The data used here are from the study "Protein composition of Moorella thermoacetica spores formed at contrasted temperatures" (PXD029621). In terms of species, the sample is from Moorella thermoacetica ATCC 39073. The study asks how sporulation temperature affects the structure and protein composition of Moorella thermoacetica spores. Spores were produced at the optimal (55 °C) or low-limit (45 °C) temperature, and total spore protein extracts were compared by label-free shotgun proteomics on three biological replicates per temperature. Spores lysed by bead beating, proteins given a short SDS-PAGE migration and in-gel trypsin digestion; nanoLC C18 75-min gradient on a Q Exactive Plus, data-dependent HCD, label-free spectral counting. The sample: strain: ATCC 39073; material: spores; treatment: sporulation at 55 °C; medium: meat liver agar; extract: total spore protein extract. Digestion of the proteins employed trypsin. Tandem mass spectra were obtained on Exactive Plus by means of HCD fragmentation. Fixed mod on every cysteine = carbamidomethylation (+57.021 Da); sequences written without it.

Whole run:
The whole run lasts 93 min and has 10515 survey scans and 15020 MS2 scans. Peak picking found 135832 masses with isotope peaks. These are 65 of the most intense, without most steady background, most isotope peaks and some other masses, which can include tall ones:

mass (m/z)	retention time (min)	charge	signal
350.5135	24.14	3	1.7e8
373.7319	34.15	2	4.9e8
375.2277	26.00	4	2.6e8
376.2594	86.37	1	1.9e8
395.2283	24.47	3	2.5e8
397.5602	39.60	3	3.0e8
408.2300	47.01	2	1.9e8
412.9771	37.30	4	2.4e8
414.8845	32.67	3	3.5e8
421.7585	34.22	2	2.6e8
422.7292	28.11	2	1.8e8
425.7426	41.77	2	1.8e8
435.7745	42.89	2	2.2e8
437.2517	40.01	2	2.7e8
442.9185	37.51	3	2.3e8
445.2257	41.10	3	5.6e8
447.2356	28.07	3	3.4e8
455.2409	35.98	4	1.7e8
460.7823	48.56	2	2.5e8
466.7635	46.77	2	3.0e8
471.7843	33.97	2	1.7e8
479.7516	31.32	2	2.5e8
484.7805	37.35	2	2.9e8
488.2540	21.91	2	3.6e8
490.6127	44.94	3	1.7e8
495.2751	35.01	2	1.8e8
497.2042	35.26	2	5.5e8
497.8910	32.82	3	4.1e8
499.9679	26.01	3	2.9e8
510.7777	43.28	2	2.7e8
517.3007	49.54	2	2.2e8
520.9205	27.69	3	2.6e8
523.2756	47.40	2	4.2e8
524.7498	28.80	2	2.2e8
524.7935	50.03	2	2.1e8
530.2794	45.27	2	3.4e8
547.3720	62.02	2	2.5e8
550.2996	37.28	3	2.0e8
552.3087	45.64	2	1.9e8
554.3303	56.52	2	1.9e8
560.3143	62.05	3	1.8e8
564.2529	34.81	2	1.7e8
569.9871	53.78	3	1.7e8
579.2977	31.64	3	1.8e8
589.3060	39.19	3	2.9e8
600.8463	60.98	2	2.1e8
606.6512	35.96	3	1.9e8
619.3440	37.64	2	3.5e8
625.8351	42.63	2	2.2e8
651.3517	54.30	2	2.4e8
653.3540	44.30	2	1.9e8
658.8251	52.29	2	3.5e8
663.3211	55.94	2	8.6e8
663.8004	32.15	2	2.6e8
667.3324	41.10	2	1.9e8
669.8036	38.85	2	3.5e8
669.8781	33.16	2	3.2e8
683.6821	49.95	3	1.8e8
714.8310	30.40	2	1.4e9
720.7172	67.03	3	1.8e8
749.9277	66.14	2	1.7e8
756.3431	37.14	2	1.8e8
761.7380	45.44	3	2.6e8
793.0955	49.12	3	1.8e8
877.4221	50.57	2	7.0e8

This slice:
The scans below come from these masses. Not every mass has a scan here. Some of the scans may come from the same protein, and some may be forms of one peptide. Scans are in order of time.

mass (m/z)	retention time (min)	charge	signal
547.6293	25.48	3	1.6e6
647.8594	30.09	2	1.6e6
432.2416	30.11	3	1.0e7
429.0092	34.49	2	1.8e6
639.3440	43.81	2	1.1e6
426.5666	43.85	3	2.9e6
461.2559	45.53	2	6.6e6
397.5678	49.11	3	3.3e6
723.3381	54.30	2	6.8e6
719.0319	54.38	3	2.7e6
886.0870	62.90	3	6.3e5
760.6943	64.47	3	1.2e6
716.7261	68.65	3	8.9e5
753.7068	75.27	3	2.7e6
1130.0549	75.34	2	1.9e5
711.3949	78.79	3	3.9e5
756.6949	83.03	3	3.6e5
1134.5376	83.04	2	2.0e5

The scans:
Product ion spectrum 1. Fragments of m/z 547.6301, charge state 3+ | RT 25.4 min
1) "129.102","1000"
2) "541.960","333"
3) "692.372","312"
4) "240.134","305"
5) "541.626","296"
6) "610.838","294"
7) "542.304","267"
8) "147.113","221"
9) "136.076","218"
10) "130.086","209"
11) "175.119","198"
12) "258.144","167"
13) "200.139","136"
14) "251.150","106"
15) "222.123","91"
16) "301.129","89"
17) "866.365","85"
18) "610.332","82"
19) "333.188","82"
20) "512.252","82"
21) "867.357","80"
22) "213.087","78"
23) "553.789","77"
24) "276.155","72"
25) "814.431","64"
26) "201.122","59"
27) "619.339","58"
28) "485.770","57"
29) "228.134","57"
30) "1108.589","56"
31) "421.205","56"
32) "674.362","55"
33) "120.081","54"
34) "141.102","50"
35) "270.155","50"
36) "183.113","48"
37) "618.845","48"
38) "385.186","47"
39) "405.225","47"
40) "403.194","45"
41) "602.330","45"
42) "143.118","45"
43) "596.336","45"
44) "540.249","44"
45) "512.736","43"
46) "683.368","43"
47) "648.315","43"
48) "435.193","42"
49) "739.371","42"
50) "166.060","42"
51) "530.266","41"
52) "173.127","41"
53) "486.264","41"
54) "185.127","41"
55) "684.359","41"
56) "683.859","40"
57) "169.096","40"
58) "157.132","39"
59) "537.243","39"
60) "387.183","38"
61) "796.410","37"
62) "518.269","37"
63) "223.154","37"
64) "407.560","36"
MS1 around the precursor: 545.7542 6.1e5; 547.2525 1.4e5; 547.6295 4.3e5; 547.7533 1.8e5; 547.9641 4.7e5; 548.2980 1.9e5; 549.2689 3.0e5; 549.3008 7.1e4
Proposed peptide: EKYHLRPEALQEK
Probability correct: 0.99
From: Glycine--tRNA ligase beta subunit (glyS, Q2RKV5)
Marked peaks:
y1: 147.113
y2: 276.155
y7: 814.431
y8²⁺: 485.770
y9²⁺: 542.304
y10²⁺: 610.838
y10³⁺: 407.560
y11²⁺: 692.372
b2: 258.144
b3: 421.205
b10²⁺: 619.339
b11²⁺: 683.368
y1-H2O: 129.102
y1-NH3: 130.086
y3-NH3: 387.183
y7-H2O: 796.410
y10-NH3²⁺: 602.330
y11-NH3²⁺: 683.859
b2-H2O: 240.134
b3-H2O: 403.194
b6-H2O²⁺: 405.225
b8-H2O²⁺: 518.269
b9-H2O²⁺: 553.789
b10-H2O²⁺: 610.332
b11-H2O²⁺: 674.362
b12-NH3²⁺: 739.371
prec-H2O³⁺: 541.626
prec-NH3³⁺: 541.960
int AL-CO: 157.132
int AL: 185.127
int HL-CO: 223.154
int HL: 251.150
int YH: 301.129
imm. Y: 136.076
y11-NH3²⁺ iso1: 684.359

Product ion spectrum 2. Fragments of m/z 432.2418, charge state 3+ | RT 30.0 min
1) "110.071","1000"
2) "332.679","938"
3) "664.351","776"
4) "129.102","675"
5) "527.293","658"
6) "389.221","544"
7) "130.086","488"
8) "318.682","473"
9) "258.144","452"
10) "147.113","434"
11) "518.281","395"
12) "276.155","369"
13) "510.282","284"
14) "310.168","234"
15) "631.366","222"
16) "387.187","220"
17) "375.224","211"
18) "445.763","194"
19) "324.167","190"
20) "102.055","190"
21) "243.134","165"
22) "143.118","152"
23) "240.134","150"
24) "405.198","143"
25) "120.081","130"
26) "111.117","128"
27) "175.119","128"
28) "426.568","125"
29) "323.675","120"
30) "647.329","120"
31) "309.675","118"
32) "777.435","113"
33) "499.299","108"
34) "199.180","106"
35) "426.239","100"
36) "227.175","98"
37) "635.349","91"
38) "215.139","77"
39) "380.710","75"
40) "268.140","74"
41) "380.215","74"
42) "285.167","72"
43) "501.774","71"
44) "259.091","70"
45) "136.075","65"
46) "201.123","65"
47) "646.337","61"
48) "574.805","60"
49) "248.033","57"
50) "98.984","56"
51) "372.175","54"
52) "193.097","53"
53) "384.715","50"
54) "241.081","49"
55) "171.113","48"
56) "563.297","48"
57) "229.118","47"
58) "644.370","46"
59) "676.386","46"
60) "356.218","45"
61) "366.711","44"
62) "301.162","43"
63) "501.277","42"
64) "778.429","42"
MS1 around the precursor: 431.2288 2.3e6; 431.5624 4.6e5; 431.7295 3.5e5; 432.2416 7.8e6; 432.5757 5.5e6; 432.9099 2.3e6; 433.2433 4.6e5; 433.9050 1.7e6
Proposed peptide: QRLEHLLEEK
Probability correct: 0.99
From: Glycine--tRNA ligase beta subunit (glyS, Q2RKV5)
Marked peaks:
y1: 147.113
y2: 276.155
y3: 405.198
y4: 518.281
y5: 631.366
y6²⁺: 384.715
b2: 285.167
b4: 527.293
b5: 664.351
b5²⁺: 332.679
b6: 777.435
b6²⁺: 389.221
b7²⁺: 445.763
b8²⁺: 510.282
b9²⁺: 574.805
y1-H2O: 129.102
y1-NH3: 130.086
y2-H2O: 258.144
y3-H2O: 387.187
b2-NH3: 268.140
b5-H2O: 646.337
b5-NH3: 647.329
b5-H2O²⁺: 323.675
b5-NH3²⁺: 324.167
b6-H2O²⁺: 380.215
b6-NH3²⁺: 380.710
b8-H2O²⁺: 501.277
b8-NH3²⁺: 501.774
a4: 499.299
prec-H2O³⁺: 426.239
prec-NH3³⁺: 426.568
int LL-CO: 199.180
int LE-CO: 215.139
int LL: 227.175
int EE-H2O: 241.081
int LE: 243.134
int EE: 259.091
int LLE: 356.218
int LEE: 372.175
imm. E: 102.055
imm. H: 110.071

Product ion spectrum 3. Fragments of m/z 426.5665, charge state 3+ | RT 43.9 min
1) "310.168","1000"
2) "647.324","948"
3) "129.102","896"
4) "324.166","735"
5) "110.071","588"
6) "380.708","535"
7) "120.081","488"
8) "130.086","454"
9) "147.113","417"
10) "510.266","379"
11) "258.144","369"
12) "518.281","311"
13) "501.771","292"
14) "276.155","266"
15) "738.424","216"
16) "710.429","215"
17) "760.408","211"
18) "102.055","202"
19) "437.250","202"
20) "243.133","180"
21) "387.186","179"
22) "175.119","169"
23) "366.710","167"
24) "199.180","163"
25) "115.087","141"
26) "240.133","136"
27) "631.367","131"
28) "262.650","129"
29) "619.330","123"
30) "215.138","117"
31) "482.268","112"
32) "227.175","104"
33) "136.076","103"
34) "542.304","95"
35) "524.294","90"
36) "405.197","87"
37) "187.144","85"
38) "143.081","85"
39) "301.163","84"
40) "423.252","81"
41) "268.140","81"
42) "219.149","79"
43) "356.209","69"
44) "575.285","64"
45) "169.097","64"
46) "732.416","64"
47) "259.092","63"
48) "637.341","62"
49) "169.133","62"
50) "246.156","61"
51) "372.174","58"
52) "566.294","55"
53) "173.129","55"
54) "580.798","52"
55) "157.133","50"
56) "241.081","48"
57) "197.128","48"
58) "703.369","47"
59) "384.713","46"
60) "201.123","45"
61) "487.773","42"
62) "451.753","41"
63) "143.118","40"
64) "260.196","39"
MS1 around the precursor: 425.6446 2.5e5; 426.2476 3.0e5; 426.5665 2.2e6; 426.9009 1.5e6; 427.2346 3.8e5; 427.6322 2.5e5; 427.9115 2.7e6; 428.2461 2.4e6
Against scan 2, the neutral mass is about 17.03 Da lighter. The peaks in common include scan 2's y1, y2, y3, y4, y5 and y6²⁺. Shifted by that mass, divided by the ion's charge: scan 2's b2 to 268.140, b4 to 510.266, b5 to 647.324, b5²⁺ to 324.166, b6 to 760.408.
Proposed peptide: (pyro)-QRLEHLLEEK
Probability correct: 0.99
From: Glycine--tRNA ligase beta subunit (glyS, Q2RKV5)
Marked peaks:
y1: 147.113
y2: 276.155
y3: 405.197
y4: 518.281
y5: 631.367
y6²⁺: 384.713
b2: 268.140
b4: 510.266
b5: 647.324
b5²⁺: 324.166
b6: 760.408
b6²⁺: 380.708
b7²⁺: 437.250
b8²⁺: 501.771
b9²⁺: 566.294
y1-H2O: 129.102
y1-NH3: 130.086
y2-H2O: 258.144
y3-H2O: 387.186
a4: 482.268
a5: 619.330
a6: 732.416
int LL-CO: 199.180
int LE-CO: 215.138
int LL: 227.175
int EE-H2O: 241.081
int LE: 243.133
int EE: 259.092
int LEE: 372.174
imm. E: 102.055
imm. H: 110.071

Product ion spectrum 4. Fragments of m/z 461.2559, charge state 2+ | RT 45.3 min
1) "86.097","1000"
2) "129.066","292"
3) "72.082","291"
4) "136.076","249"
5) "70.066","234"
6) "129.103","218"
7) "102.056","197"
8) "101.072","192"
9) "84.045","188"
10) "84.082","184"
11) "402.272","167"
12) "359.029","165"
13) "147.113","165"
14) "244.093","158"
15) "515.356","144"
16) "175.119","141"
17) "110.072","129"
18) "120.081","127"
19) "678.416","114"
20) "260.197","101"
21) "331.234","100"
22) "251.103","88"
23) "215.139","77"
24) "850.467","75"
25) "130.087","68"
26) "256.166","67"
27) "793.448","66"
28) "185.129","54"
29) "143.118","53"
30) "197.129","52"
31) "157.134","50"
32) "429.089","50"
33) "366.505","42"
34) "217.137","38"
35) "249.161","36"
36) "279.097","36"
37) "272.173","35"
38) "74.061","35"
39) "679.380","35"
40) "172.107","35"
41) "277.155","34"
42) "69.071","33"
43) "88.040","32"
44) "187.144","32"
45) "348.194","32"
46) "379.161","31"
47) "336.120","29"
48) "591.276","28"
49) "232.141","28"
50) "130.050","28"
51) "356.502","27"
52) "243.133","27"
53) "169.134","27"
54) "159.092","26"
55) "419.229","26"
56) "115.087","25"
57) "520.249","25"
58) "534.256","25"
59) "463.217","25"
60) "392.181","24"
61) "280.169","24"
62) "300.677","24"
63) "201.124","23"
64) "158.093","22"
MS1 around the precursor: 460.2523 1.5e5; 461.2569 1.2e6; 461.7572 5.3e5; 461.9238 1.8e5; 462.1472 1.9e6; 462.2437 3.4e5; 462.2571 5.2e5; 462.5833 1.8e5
Proposed peptide: AGDYLAALK
Probability correct: 0.99
From: Glycine--tRNA ligase beta subunit (glyS, Q2RKV5)
Marked peaks:
y1: 147.113
y2: 260.197
y3: 331.234
y4: 402.272
y5: 515.356
y6: 678.416
y7: 793.448
y8: 850.467
b2: 129.066
b3: 244.093
b6: 591.276
y1-H2O: 129.103
y1-NH3: 130.087
a2: 101.072
int LA-CO: 157.134
int LA: 185.129
int YL-CO: 249.161
int DY-CO: 251.103
int LAA: 256.166
int YL: 277.155
int DY: 279.097
int GDY: 336.120
int YLA: 348.194
int DYL: 392.181
int YLAA: 419.229
int DYLA: 463.217
imm. K-NH3: 84.082
imm. L/I: 86.097
imm. D: 88.040
imm. Y: 136.076

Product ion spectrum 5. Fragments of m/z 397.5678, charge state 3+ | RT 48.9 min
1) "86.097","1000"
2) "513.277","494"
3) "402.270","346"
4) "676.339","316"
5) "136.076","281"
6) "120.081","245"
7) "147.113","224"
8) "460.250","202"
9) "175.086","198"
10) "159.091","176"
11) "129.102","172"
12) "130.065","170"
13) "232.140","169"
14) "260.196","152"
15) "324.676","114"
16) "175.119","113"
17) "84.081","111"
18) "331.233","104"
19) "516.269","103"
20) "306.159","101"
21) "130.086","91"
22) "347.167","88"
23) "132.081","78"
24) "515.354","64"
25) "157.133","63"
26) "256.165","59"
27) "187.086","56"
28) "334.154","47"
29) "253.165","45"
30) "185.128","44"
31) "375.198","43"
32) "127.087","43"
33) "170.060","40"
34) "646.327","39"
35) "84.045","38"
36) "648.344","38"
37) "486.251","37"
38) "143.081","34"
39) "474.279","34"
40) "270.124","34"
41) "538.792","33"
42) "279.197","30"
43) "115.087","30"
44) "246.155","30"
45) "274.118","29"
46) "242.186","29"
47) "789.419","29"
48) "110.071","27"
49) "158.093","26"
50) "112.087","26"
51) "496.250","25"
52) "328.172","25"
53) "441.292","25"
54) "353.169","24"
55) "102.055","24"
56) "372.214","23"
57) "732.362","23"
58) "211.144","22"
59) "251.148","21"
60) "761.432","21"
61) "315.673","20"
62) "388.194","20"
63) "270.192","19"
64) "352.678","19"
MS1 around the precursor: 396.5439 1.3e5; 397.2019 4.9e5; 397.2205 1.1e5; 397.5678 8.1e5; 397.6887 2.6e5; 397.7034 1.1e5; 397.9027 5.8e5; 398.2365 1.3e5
Against scan 4, this peptide measures about 269.18 Da heavier. The peaks in common include that scan's y1, y2, y3, y4 and y5. Moved by the same mass: scan 4's b3 to 513.277 (b5 here).
Proposed peptide: LRAGDYLAALK
Probability correct: 0.99
From: Glycine--tRNA ligase beta subunit (glyS, Q2RKV5)
Marked peaks:
y1: 147.113
y2: 260.196
y3: 331.233
y4: 402.270
y5: 515.354
b2: 270.192
b5: 513.277
b6: 676.339
b7: 789.419
y1-H2O: 129.102
y1-NH3: 130.086
y2-H2O: 242.186
b2-NH3: 253.165
b2-NH3²⁺: 127.087
b5-NH3: 496.250
a6: 648.344
a7: 761.432
int AA-CO: 115.087
int AA: 143.081
int LA-CO: 157.133
int LA: 185.128
int LAA: 256.165
imm. K-NH3: 84.081
imm. L/I: 86.097
imm. R-NH3: 112.087
imm. Y: 136.076

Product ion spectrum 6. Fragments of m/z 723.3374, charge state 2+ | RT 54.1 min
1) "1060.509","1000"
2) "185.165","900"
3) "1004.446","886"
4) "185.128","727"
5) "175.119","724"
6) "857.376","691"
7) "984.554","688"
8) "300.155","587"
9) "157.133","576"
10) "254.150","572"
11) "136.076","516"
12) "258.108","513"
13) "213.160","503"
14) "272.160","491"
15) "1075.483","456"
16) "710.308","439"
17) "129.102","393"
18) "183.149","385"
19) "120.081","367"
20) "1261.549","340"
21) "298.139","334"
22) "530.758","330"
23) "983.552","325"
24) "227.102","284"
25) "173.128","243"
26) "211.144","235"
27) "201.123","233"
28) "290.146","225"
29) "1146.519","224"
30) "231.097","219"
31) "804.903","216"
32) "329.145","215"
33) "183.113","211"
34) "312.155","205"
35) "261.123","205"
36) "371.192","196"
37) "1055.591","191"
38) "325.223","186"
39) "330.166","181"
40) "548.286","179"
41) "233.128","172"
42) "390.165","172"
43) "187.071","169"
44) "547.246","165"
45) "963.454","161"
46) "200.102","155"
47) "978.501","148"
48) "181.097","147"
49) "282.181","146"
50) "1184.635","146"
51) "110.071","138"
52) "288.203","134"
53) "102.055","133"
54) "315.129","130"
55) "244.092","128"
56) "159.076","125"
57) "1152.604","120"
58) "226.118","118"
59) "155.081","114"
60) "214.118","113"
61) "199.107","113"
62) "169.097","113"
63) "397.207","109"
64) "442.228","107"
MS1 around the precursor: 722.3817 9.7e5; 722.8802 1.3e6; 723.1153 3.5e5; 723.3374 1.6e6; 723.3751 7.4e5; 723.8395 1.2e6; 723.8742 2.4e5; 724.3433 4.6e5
Proposed peptide: LADAAFFYQEDR
Probability correct: 0.99
From: Glycine--tRNA ligase beta subunit (glyS, Q2RKV5)
Marked peaks:
y1: 175.119
y2: 290.146
y4: 547.246
y5: 710.308
y6: 857.376
y7: 1004.446
y8: 1075.483
y9: 1146.519
y10: 1261.549
b2: 185.128
b3: 300.155
b4: 371.192
b5: 442.228
a2: 157.133
a3: 272.160
int ADA: 258.108
int ADAA: 329.145
imm. E: 102.055
imm. F: 120.081
imm. Y: 136.076

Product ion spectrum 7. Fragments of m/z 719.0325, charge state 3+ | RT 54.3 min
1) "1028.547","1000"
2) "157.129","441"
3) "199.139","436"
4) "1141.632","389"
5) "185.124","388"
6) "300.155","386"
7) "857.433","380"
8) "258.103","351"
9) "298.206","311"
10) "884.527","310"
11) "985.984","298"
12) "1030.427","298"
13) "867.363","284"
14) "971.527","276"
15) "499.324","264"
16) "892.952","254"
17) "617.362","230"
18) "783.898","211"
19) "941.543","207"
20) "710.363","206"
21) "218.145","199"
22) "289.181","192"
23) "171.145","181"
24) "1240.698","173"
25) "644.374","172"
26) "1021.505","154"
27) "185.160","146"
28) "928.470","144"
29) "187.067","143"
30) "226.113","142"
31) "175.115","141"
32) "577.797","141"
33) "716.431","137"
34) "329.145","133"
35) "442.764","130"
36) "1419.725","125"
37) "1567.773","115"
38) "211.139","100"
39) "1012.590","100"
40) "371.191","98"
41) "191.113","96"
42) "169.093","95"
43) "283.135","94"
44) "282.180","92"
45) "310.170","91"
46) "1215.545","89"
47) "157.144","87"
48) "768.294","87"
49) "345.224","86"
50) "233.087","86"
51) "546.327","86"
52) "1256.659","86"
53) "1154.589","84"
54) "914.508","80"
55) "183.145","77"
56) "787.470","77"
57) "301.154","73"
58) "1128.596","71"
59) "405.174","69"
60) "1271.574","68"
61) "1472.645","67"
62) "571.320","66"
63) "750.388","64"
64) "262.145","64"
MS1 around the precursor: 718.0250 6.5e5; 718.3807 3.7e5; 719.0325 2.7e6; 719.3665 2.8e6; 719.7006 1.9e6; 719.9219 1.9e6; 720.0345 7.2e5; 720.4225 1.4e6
Against scan 6, this peptide measures about 709.42 Da heavier. The peaks in common include that scan's b3 and b4. Shifted by that mass: scan 6's y1 to 884.527 (y8 here), y4 to 1256.659 (y11 here), y5 to 1419.725 (y12 here).
Proposed peptide: LADAAFFYQEDRQTPLAAK
Probability correct: 0.99
From: Glycine--tRNA ligase beta subunit (glyS, Q2RKV5)
Marked peaks:
y5: 499.324
y8: 884.527
y8²⁺: 442.764
y10: 1128.596
y11: 1256.659
y12: 1419.725
y12²⁺: 710.363
y13²⁺: 783.898
y14²⁺: 857.433
y15²⁺: 892.952
y16²⁺: 928.470
y17²⁺: 985.984
y18²⁺: 1021.505
b3: 300.155
b4: 371.191
int PLA: 282.180
int ADAA: 329.145
int DAAF: 405.174
Further peaks fit a co-eluting peptide: VVVIGGGNVAIDVAR, charge 2, m/z 719.92; its peaks: y3 345.224, y6 644.374, y9 914.508, y10 971.527, y11 1028.547, y12 1141.632, y13 1240.698

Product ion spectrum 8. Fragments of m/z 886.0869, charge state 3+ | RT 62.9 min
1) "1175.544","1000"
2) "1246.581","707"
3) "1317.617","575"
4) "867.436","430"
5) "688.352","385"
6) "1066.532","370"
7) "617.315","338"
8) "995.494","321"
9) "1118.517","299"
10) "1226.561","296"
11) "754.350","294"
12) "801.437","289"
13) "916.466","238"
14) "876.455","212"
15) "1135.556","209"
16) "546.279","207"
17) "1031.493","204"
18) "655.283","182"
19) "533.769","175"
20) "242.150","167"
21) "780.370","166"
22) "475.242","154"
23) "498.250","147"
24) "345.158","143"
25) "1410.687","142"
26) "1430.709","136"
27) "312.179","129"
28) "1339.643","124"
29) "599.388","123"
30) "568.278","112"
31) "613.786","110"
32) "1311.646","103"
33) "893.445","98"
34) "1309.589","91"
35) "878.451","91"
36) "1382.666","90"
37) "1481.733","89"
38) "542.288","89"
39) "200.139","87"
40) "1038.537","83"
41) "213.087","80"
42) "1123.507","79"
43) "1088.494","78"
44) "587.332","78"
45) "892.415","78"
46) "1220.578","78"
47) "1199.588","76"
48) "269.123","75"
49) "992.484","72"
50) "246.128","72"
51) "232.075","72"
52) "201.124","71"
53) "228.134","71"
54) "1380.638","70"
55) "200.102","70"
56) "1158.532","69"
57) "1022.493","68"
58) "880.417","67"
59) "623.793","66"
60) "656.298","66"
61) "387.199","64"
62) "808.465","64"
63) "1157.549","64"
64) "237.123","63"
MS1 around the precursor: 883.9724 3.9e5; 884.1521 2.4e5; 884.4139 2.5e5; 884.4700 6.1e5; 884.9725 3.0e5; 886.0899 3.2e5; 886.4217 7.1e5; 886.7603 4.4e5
Proposed peptide: GYRYDVIQACLAAGSDDLAAAYHR
Probability correct: 0.99
From: Glycine--tRNA ligase beta subunit (glyS, Q2RKV5)
Marked peaks:
y2: 312.179
y3: 475.242
y4: 546.279
y5: 617.315
y6: 688.352
y7: 801.437
y8: 916.466
y9: 1031.493
y10: 1118.517
y11: 1175.544
y12: 1246.581
y12²⁺: 623.793
y13: 1317.617
y14: 1430.709
b5: 655.283
b6: 754.350
b7: 867.436
b8: 995.494
b8²⁺: 498.250
b9: 1066.532
b9²⁺: 533.769
b10: 1226.561
b10²⁺: 613.786
b11: 1339.643
b12: 1410.687
b13: 1481.733
y19-H2O²⁺: 992.484
a9: 1038.537
a11: 1311.646
prec-NH3³⁺: 880.417
int QA: 200.102
int AC: 232.075
int IQ: 242.150
int ACL: 345.158

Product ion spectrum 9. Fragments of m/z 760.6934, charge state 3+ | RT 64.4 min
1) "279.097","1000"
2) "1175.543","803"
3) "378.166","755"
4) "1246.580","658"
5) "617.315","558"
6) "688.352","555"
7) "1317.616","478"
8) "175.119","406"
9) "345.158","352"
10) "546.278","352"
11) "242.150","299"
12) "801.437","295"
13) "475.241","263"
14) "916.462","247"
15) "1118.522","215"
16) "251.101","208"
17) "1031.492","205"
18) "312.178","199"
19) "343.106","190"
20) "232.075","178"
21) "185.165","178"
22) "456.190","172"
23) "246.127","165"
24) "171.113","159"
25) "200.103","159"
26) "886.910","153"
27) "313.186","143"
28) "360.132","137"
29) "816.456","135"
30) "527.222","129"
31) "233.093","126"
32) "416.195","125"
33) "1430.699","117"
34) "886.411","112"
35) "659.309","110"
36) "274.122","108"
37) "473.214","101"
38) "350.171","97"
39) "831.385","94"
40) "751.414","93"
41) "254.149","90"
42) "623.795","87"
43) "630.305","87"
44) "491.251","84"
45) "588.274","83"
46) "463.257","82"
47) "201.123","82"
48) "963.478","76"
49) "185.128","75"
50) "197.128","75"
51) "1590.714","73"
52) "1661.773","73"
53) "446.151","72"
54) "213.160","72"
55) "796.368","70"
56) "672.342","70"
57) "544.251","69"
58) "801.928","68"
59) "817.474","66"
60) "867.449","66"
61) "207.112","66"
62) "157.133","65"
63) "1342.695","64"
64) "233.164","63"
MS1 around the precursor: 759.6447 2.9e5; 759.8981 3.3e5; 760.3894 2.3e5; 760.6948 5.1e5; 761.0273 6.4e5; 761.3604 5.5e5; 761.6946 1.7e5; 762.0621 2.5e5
Relative to scan 8, the neutral mass is about 376.18 Da lighter. Recurring here: scan 8's y8, y9, y10, y11, y12, y12²⁺, y13 and y14. Shifted by that mass: that scan's b5 to 279.097 (b2 here), b6 to 378.166 (b3 here), b7 to 491.251 (b4 here).
Proposed peptide: YDVIQACLAAGSDDLAAAYHR
Probability correct: 0.99
From: Glycine--tRNA ligase beta subunit (glyS, Q2RKV5)
Marked peaks:
y1: 175.119
y2: 312.178
y3: 475.241
y4: 546.278
y5: 617.315
y6: 688.352
y7: 801.437
y8: 916.462
y9: 1031.492
y10: 1118.522
y11: 1175.543
y11²⁺: 588.274
y12: 1246.580
y12²⁺: 623.795
y13: 1317.616
y13²⁺: 659.309
y14: 1430.699
y16: 1661.773
y16²⁺: 831.385
b2: 279.097
b3: 378.166
b4: 491.251
y17-H2O²⁺: 886.411
y17-NH3²⁺: 886.910
a2: 251.101
a3: 350.171
a4: 463.257
int LA-CO: 157.133
int LA: 185.128
int VI-CO: 185.165
int QA: 200.103
int VI: 213.160
int AC: 232.075
int IQ: 242.150
int CL-CO: 246.127
int CL: 274.122
int IQA: 313.186
int ACL: 345.158
int QAC: 360.132
int ACLA: 416.195
int IQAC: 473.214

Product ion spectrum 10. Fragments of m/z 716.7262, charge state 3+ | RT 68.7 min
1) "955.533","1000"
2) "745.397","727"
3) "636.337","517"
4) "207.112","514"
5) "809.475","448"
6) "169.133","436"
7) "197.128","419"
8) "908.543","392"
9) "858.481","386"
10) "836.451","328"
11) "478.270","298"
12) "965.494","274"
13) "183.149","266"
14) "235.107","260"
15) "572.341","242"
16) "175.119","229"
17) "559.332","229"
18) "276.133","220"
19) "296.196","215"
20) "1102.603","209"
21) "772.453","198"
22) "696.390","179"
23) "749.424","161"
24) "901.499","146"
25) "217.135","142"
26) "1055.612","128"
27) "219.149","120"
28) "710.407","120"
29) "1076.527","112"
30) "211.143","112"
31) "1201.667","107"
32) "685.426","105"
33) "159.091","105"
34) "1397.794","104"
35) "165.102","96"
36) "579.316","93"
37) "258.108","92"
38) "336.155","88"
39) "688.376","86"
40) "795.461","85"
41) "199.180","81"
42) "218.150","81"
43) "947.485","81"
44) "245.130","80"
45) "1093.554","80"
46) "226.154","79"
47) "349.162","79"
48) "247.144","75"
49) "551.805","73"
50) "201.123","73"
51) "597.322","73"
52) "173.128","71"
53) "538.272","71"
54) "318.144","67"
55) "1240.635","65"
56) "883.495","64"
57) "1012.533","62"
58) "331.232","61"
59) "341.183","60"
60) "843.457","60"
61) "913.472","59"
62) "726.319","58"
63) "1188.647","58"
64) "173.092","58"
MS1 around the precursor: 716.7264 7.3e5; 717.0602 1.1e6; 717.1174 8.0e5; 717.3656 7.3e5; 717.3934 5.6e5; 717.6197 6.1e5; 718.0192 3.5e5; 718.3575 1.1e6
Proposed peptide: VPKLEEIVFQESLGTM(ox)LAK
Probability correct: 0.99
From: Glycine--tRNA ligase beta subunit (glyS, Q2RKV5)
Marked peaks:
y2: 218.150
y3: 331.232
y4: 478.270
y5: 579.316
y6: 636.337
y7: 749.424
y8: 836.451
y9: 965.494
y10: 1093.554
b2: 197.128
b6: 696.390
b7: 809.475
b8: 908.543
b9: 1055.612
y2-NH3: 201.123
y6-CH4SO: 572.341
y7-CH4SO: 685.426
y8-CH4SO: 772.453
y9-CH4SO: 901.499
y9-H2O: 947.485
y10-NH3: 1076.527
y10-H2O²⁺: 538.272
b4-NH3²⁺: 211.143
a2: 169.133
int PKLEE: 597.322
int PKLEEI: 710.407

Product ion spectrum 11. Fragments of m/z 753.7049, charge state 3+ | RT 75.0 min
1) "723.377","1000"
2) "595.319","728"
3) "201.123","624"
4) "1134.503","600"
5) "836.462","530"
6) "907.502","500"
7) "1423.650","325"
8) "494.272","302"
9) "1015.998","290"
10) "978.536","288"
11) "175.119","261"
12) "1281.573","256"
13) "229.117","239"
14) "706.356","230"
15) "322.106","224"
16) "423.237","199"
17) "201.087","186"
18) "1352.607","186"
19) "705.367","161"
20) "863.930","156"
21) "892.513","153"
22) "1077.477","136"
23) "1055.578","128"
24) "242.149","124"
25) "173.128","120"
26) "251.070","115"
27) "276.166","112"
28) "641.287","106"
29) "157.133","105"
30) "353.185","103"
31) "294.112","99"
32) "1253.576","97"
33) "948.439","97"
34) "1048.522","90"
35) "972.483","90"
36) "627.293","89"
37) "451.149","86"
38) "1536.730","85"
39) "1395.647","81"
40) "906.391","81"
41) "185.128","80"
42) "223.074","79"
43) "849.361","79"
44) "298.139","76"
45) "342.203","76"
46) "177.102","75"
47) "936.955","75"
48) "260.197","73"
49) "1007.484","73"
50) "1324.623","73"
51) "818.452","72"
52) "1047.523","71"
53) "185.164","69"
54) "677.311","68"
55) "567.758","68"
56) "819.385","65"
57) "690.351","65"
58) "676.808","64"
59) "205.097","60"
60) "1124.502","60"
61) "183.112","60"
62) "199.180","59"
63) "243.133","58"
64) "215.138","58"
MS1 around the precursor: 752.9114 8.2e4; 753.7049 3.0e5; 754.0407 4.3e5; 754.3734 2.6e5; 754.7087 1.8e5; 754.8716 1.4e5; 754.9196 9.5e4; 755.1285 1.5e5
Proposed peptide: DLSAFREEEGFAALQTAFTR
Probability correct: 0.99
From: Glycine--tRNA ligase beta subunit (glyS, Q2RKV5)
Marked peaks:
y1: 175.119
y2: 276.166
y3: 423.237
y4: 494.272
y5: 595.319
y6: 723.377
y7: 836.462
y8: 907.502
y9: 978.536
y16²⁺: 936.955
y17²⁺: 972.483
y18²⁺: 1015.998
b2: 229.117
b6: 690.351
b8: 948.439
b9: 1077.477
b10: 1134.503
b10²⁺: 567.758
b11: 1281.573
b11²⁺: 641.287
b12: 1352.607
b12²⁺: 676.808
b13: 1423.650
b14: 1536.730
y6-H2O: 705.367
y6-NH3: 706.356
y6-H2O²⁺: 353.185
y7-H2O: 818.452
y18-NH3²⁺: 1007.484
b3-H2O: 298.139
a2: 201.123
a11: 1253.576
a13: 1395.647
int AL-CO: 157.133
int GF-CO: 177.102
int AL: 185.128
int GF: 205.097
int LQ: 242.149
b12²⁺ iso1: 677.311

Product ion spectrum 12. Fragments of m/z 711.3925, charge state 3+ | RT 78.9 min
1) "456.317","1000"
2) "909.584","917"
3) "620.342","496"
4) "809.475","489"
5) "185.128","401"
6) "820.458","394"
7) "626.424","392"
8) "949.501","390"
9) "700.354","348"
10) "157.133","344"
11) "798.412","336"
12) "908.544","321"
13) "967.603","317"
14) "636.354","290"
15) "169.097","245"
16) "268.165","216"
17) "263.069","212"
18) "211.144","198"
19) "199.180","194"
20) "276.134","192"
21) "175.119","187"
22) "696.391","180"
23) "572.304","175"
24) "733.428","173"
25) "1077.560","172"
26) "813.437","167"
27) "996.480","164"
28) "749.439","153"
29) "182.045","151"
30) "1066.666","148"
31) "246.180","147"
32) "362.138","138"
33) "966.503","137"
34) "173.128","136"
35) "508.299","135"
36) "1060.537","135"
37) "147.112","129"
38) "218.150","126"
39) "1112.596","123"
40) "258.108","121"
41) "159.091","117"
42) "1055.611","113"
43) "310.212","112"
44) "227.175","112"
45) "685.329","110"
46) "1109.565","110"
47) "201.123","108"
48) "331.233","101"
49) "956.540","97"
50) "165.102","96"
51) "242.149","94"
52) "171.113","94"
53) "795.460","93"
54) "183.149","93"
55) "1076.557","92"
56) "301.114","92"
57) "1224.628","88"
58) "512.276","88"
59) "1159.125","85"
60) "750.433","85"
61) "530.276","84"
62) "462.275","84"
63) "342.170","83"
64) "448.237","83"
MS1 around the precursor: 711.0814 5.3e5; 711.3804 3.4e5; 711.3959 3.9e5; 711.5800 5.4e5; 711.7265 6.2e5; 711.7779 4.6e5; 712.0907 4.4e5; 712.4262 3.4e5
Against scan 10, this peptide measures about 16.00 Da lighter. Recurring here: that scan's b6, b7, b8, b9, y2 and y3. Moved by the same mass: scan 10's y4 to 462.275, y6 to 620.342, y7 to 733.428, y8 to 820.458, y9 to 949.501.
Proposed peptide: VPKLEEIVFQESLGTMLAK
Probability correct: 0.99
From: Glycine--tRNA ligase beta subunit (glyS, Q2RKV5)
Marked peaks:
y1: 147.112
y2: 218.150
y3: 331.233
y4: 462.275
y6: 620.342
y7: 733.428
y8: 820.458
y9: 949.501
y10: 1077.560
y11: 1224.628
b6: 696.391
b7: 809.475
b8: 908.544
b9: 1055.611
y2-NH3: 201.123
y10-NH3: 1060.537
y10-H2O²⁺: 530.276
b4-NH3²⁺: 211.144

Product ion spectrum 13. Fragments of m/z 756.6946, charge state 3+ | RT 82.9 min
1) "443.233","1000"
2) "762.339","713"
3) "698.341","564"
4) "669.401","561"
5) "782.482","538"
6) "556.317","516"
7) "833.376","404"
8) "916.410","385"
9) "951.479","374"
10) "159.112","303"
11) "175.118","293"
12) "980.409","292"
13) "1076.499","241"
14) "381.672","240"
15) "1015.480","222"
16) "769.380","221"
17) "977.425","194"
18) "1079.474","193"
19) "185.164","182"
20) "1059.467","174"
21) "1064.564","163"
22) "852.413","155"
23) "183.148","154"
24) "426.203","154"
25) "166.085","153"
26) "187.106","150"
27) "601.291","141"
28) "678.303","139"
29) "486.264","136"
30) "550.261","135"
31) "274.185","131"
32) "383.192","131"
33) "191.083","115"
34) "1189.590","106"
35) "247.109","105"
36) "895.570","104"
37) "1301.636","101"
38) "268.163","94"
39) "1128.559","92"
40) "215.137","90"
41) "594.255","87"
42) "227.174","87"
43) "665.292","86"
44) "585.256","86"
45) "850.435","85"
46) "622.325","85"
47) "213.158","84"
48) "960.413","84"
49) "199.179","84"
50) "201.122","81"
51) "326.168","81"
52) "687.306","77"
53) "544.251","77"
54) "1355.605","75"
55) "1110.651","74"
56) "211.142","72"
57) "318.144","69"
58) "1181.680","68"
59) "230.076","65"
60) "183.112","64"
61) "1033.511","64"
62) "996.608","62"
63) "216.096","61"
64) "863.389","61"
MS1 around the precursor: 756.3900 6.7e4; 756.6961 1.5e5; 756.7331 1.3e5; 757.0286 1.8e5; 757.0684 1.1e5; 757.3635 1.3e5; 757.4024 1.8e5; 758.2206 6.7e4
Proposed peptide: GPIDAFFDNVLVM(ox)APDM(ox)EVR
Probability correct: 0.99
From: Glycine--tRNA ligase beta subunit (glyS, Q2RKV5)
Marked peaks:
y1: 175.118
y2: 274.185
y4: 550.261
y5: 665.292
y6: 762.339
y6²⁺: 381.672
y7: 833.376
y8: 980.409
y9: 1079.474
b3: 268.163
b4: 383.192
b6: 601.291
b8: 863.389
b9: 977.425
b10: 1076.499
b11: 1189.590
y4-CH4SO: 486.264
y6-CH4SO: 698.341
y7-CH4SO: 769.380
y8-CH4SO: 916.410
y9-CH4SO: 1015.480
y10-CH4SO: 1128.559
b9-NH3: 960.413
b10-NH3: 1059.467
int VM(ox)A: 318.144
int PID: 326.168

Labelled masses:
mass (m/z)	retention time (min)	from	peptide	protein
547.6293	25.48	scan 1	EKYHLRPEALQEK	glyS
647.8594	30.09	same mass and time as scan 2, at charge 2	QRLEHLLEEK	glyS
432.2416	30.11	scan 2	QRLEHLLEEK	glyS
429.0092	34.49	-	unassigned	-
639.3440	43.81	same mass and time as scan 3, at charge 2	(pyro)-QRLEHLLEEK	glyS
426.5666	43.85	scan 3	(pyro)-QRLEHLLEEK	glyS
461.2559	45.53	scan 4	AGDYLAALK	glyS
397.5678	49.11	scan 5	LRAGDYLAALK	glyS
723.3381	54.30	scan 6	LADAAFFYQEDR	glyS
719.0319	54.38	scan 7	LADAAFFYQEDRQTPLAAK	glyS
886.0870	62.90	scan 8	GYRYDVIQACLAAGSDDLAAAYHR	glyS
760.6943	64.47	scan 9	YDVIQACLAAGSDDLAAAYHR	glyS
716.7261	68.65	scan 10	VPKLEEIVFQESLGTM(ox)LAK	glyS
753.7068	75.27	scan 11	DLSAFREEEGFAALQTAFTR	glyS
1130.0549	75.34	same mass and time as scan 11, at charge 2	DLSAFREEEGFAALQTAFTR	glyS
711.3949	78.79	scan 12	VPKLEEIVFQESLGTMLAK	glyS
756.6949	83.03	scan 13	GPIDAFFDNVLVM(ox)APDM(ox)EVR	glyS
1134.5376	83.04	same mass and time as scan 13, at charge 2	GPIDAFFDNVLVM(ox)APDM(ox)EVR	glyS

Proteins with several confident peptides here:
- Scans 1, 2, 3, 4, 5, 6, 7, 8, 9, 10, 11, 12 and 13: 11 peptides of Glycine--tRNA ligase beta subunit (glyS, Q2RKV5). These scans cover residues 325-362, 536-569, 572-591, 601-613, 633-643 and 650-669 of its 694 residues.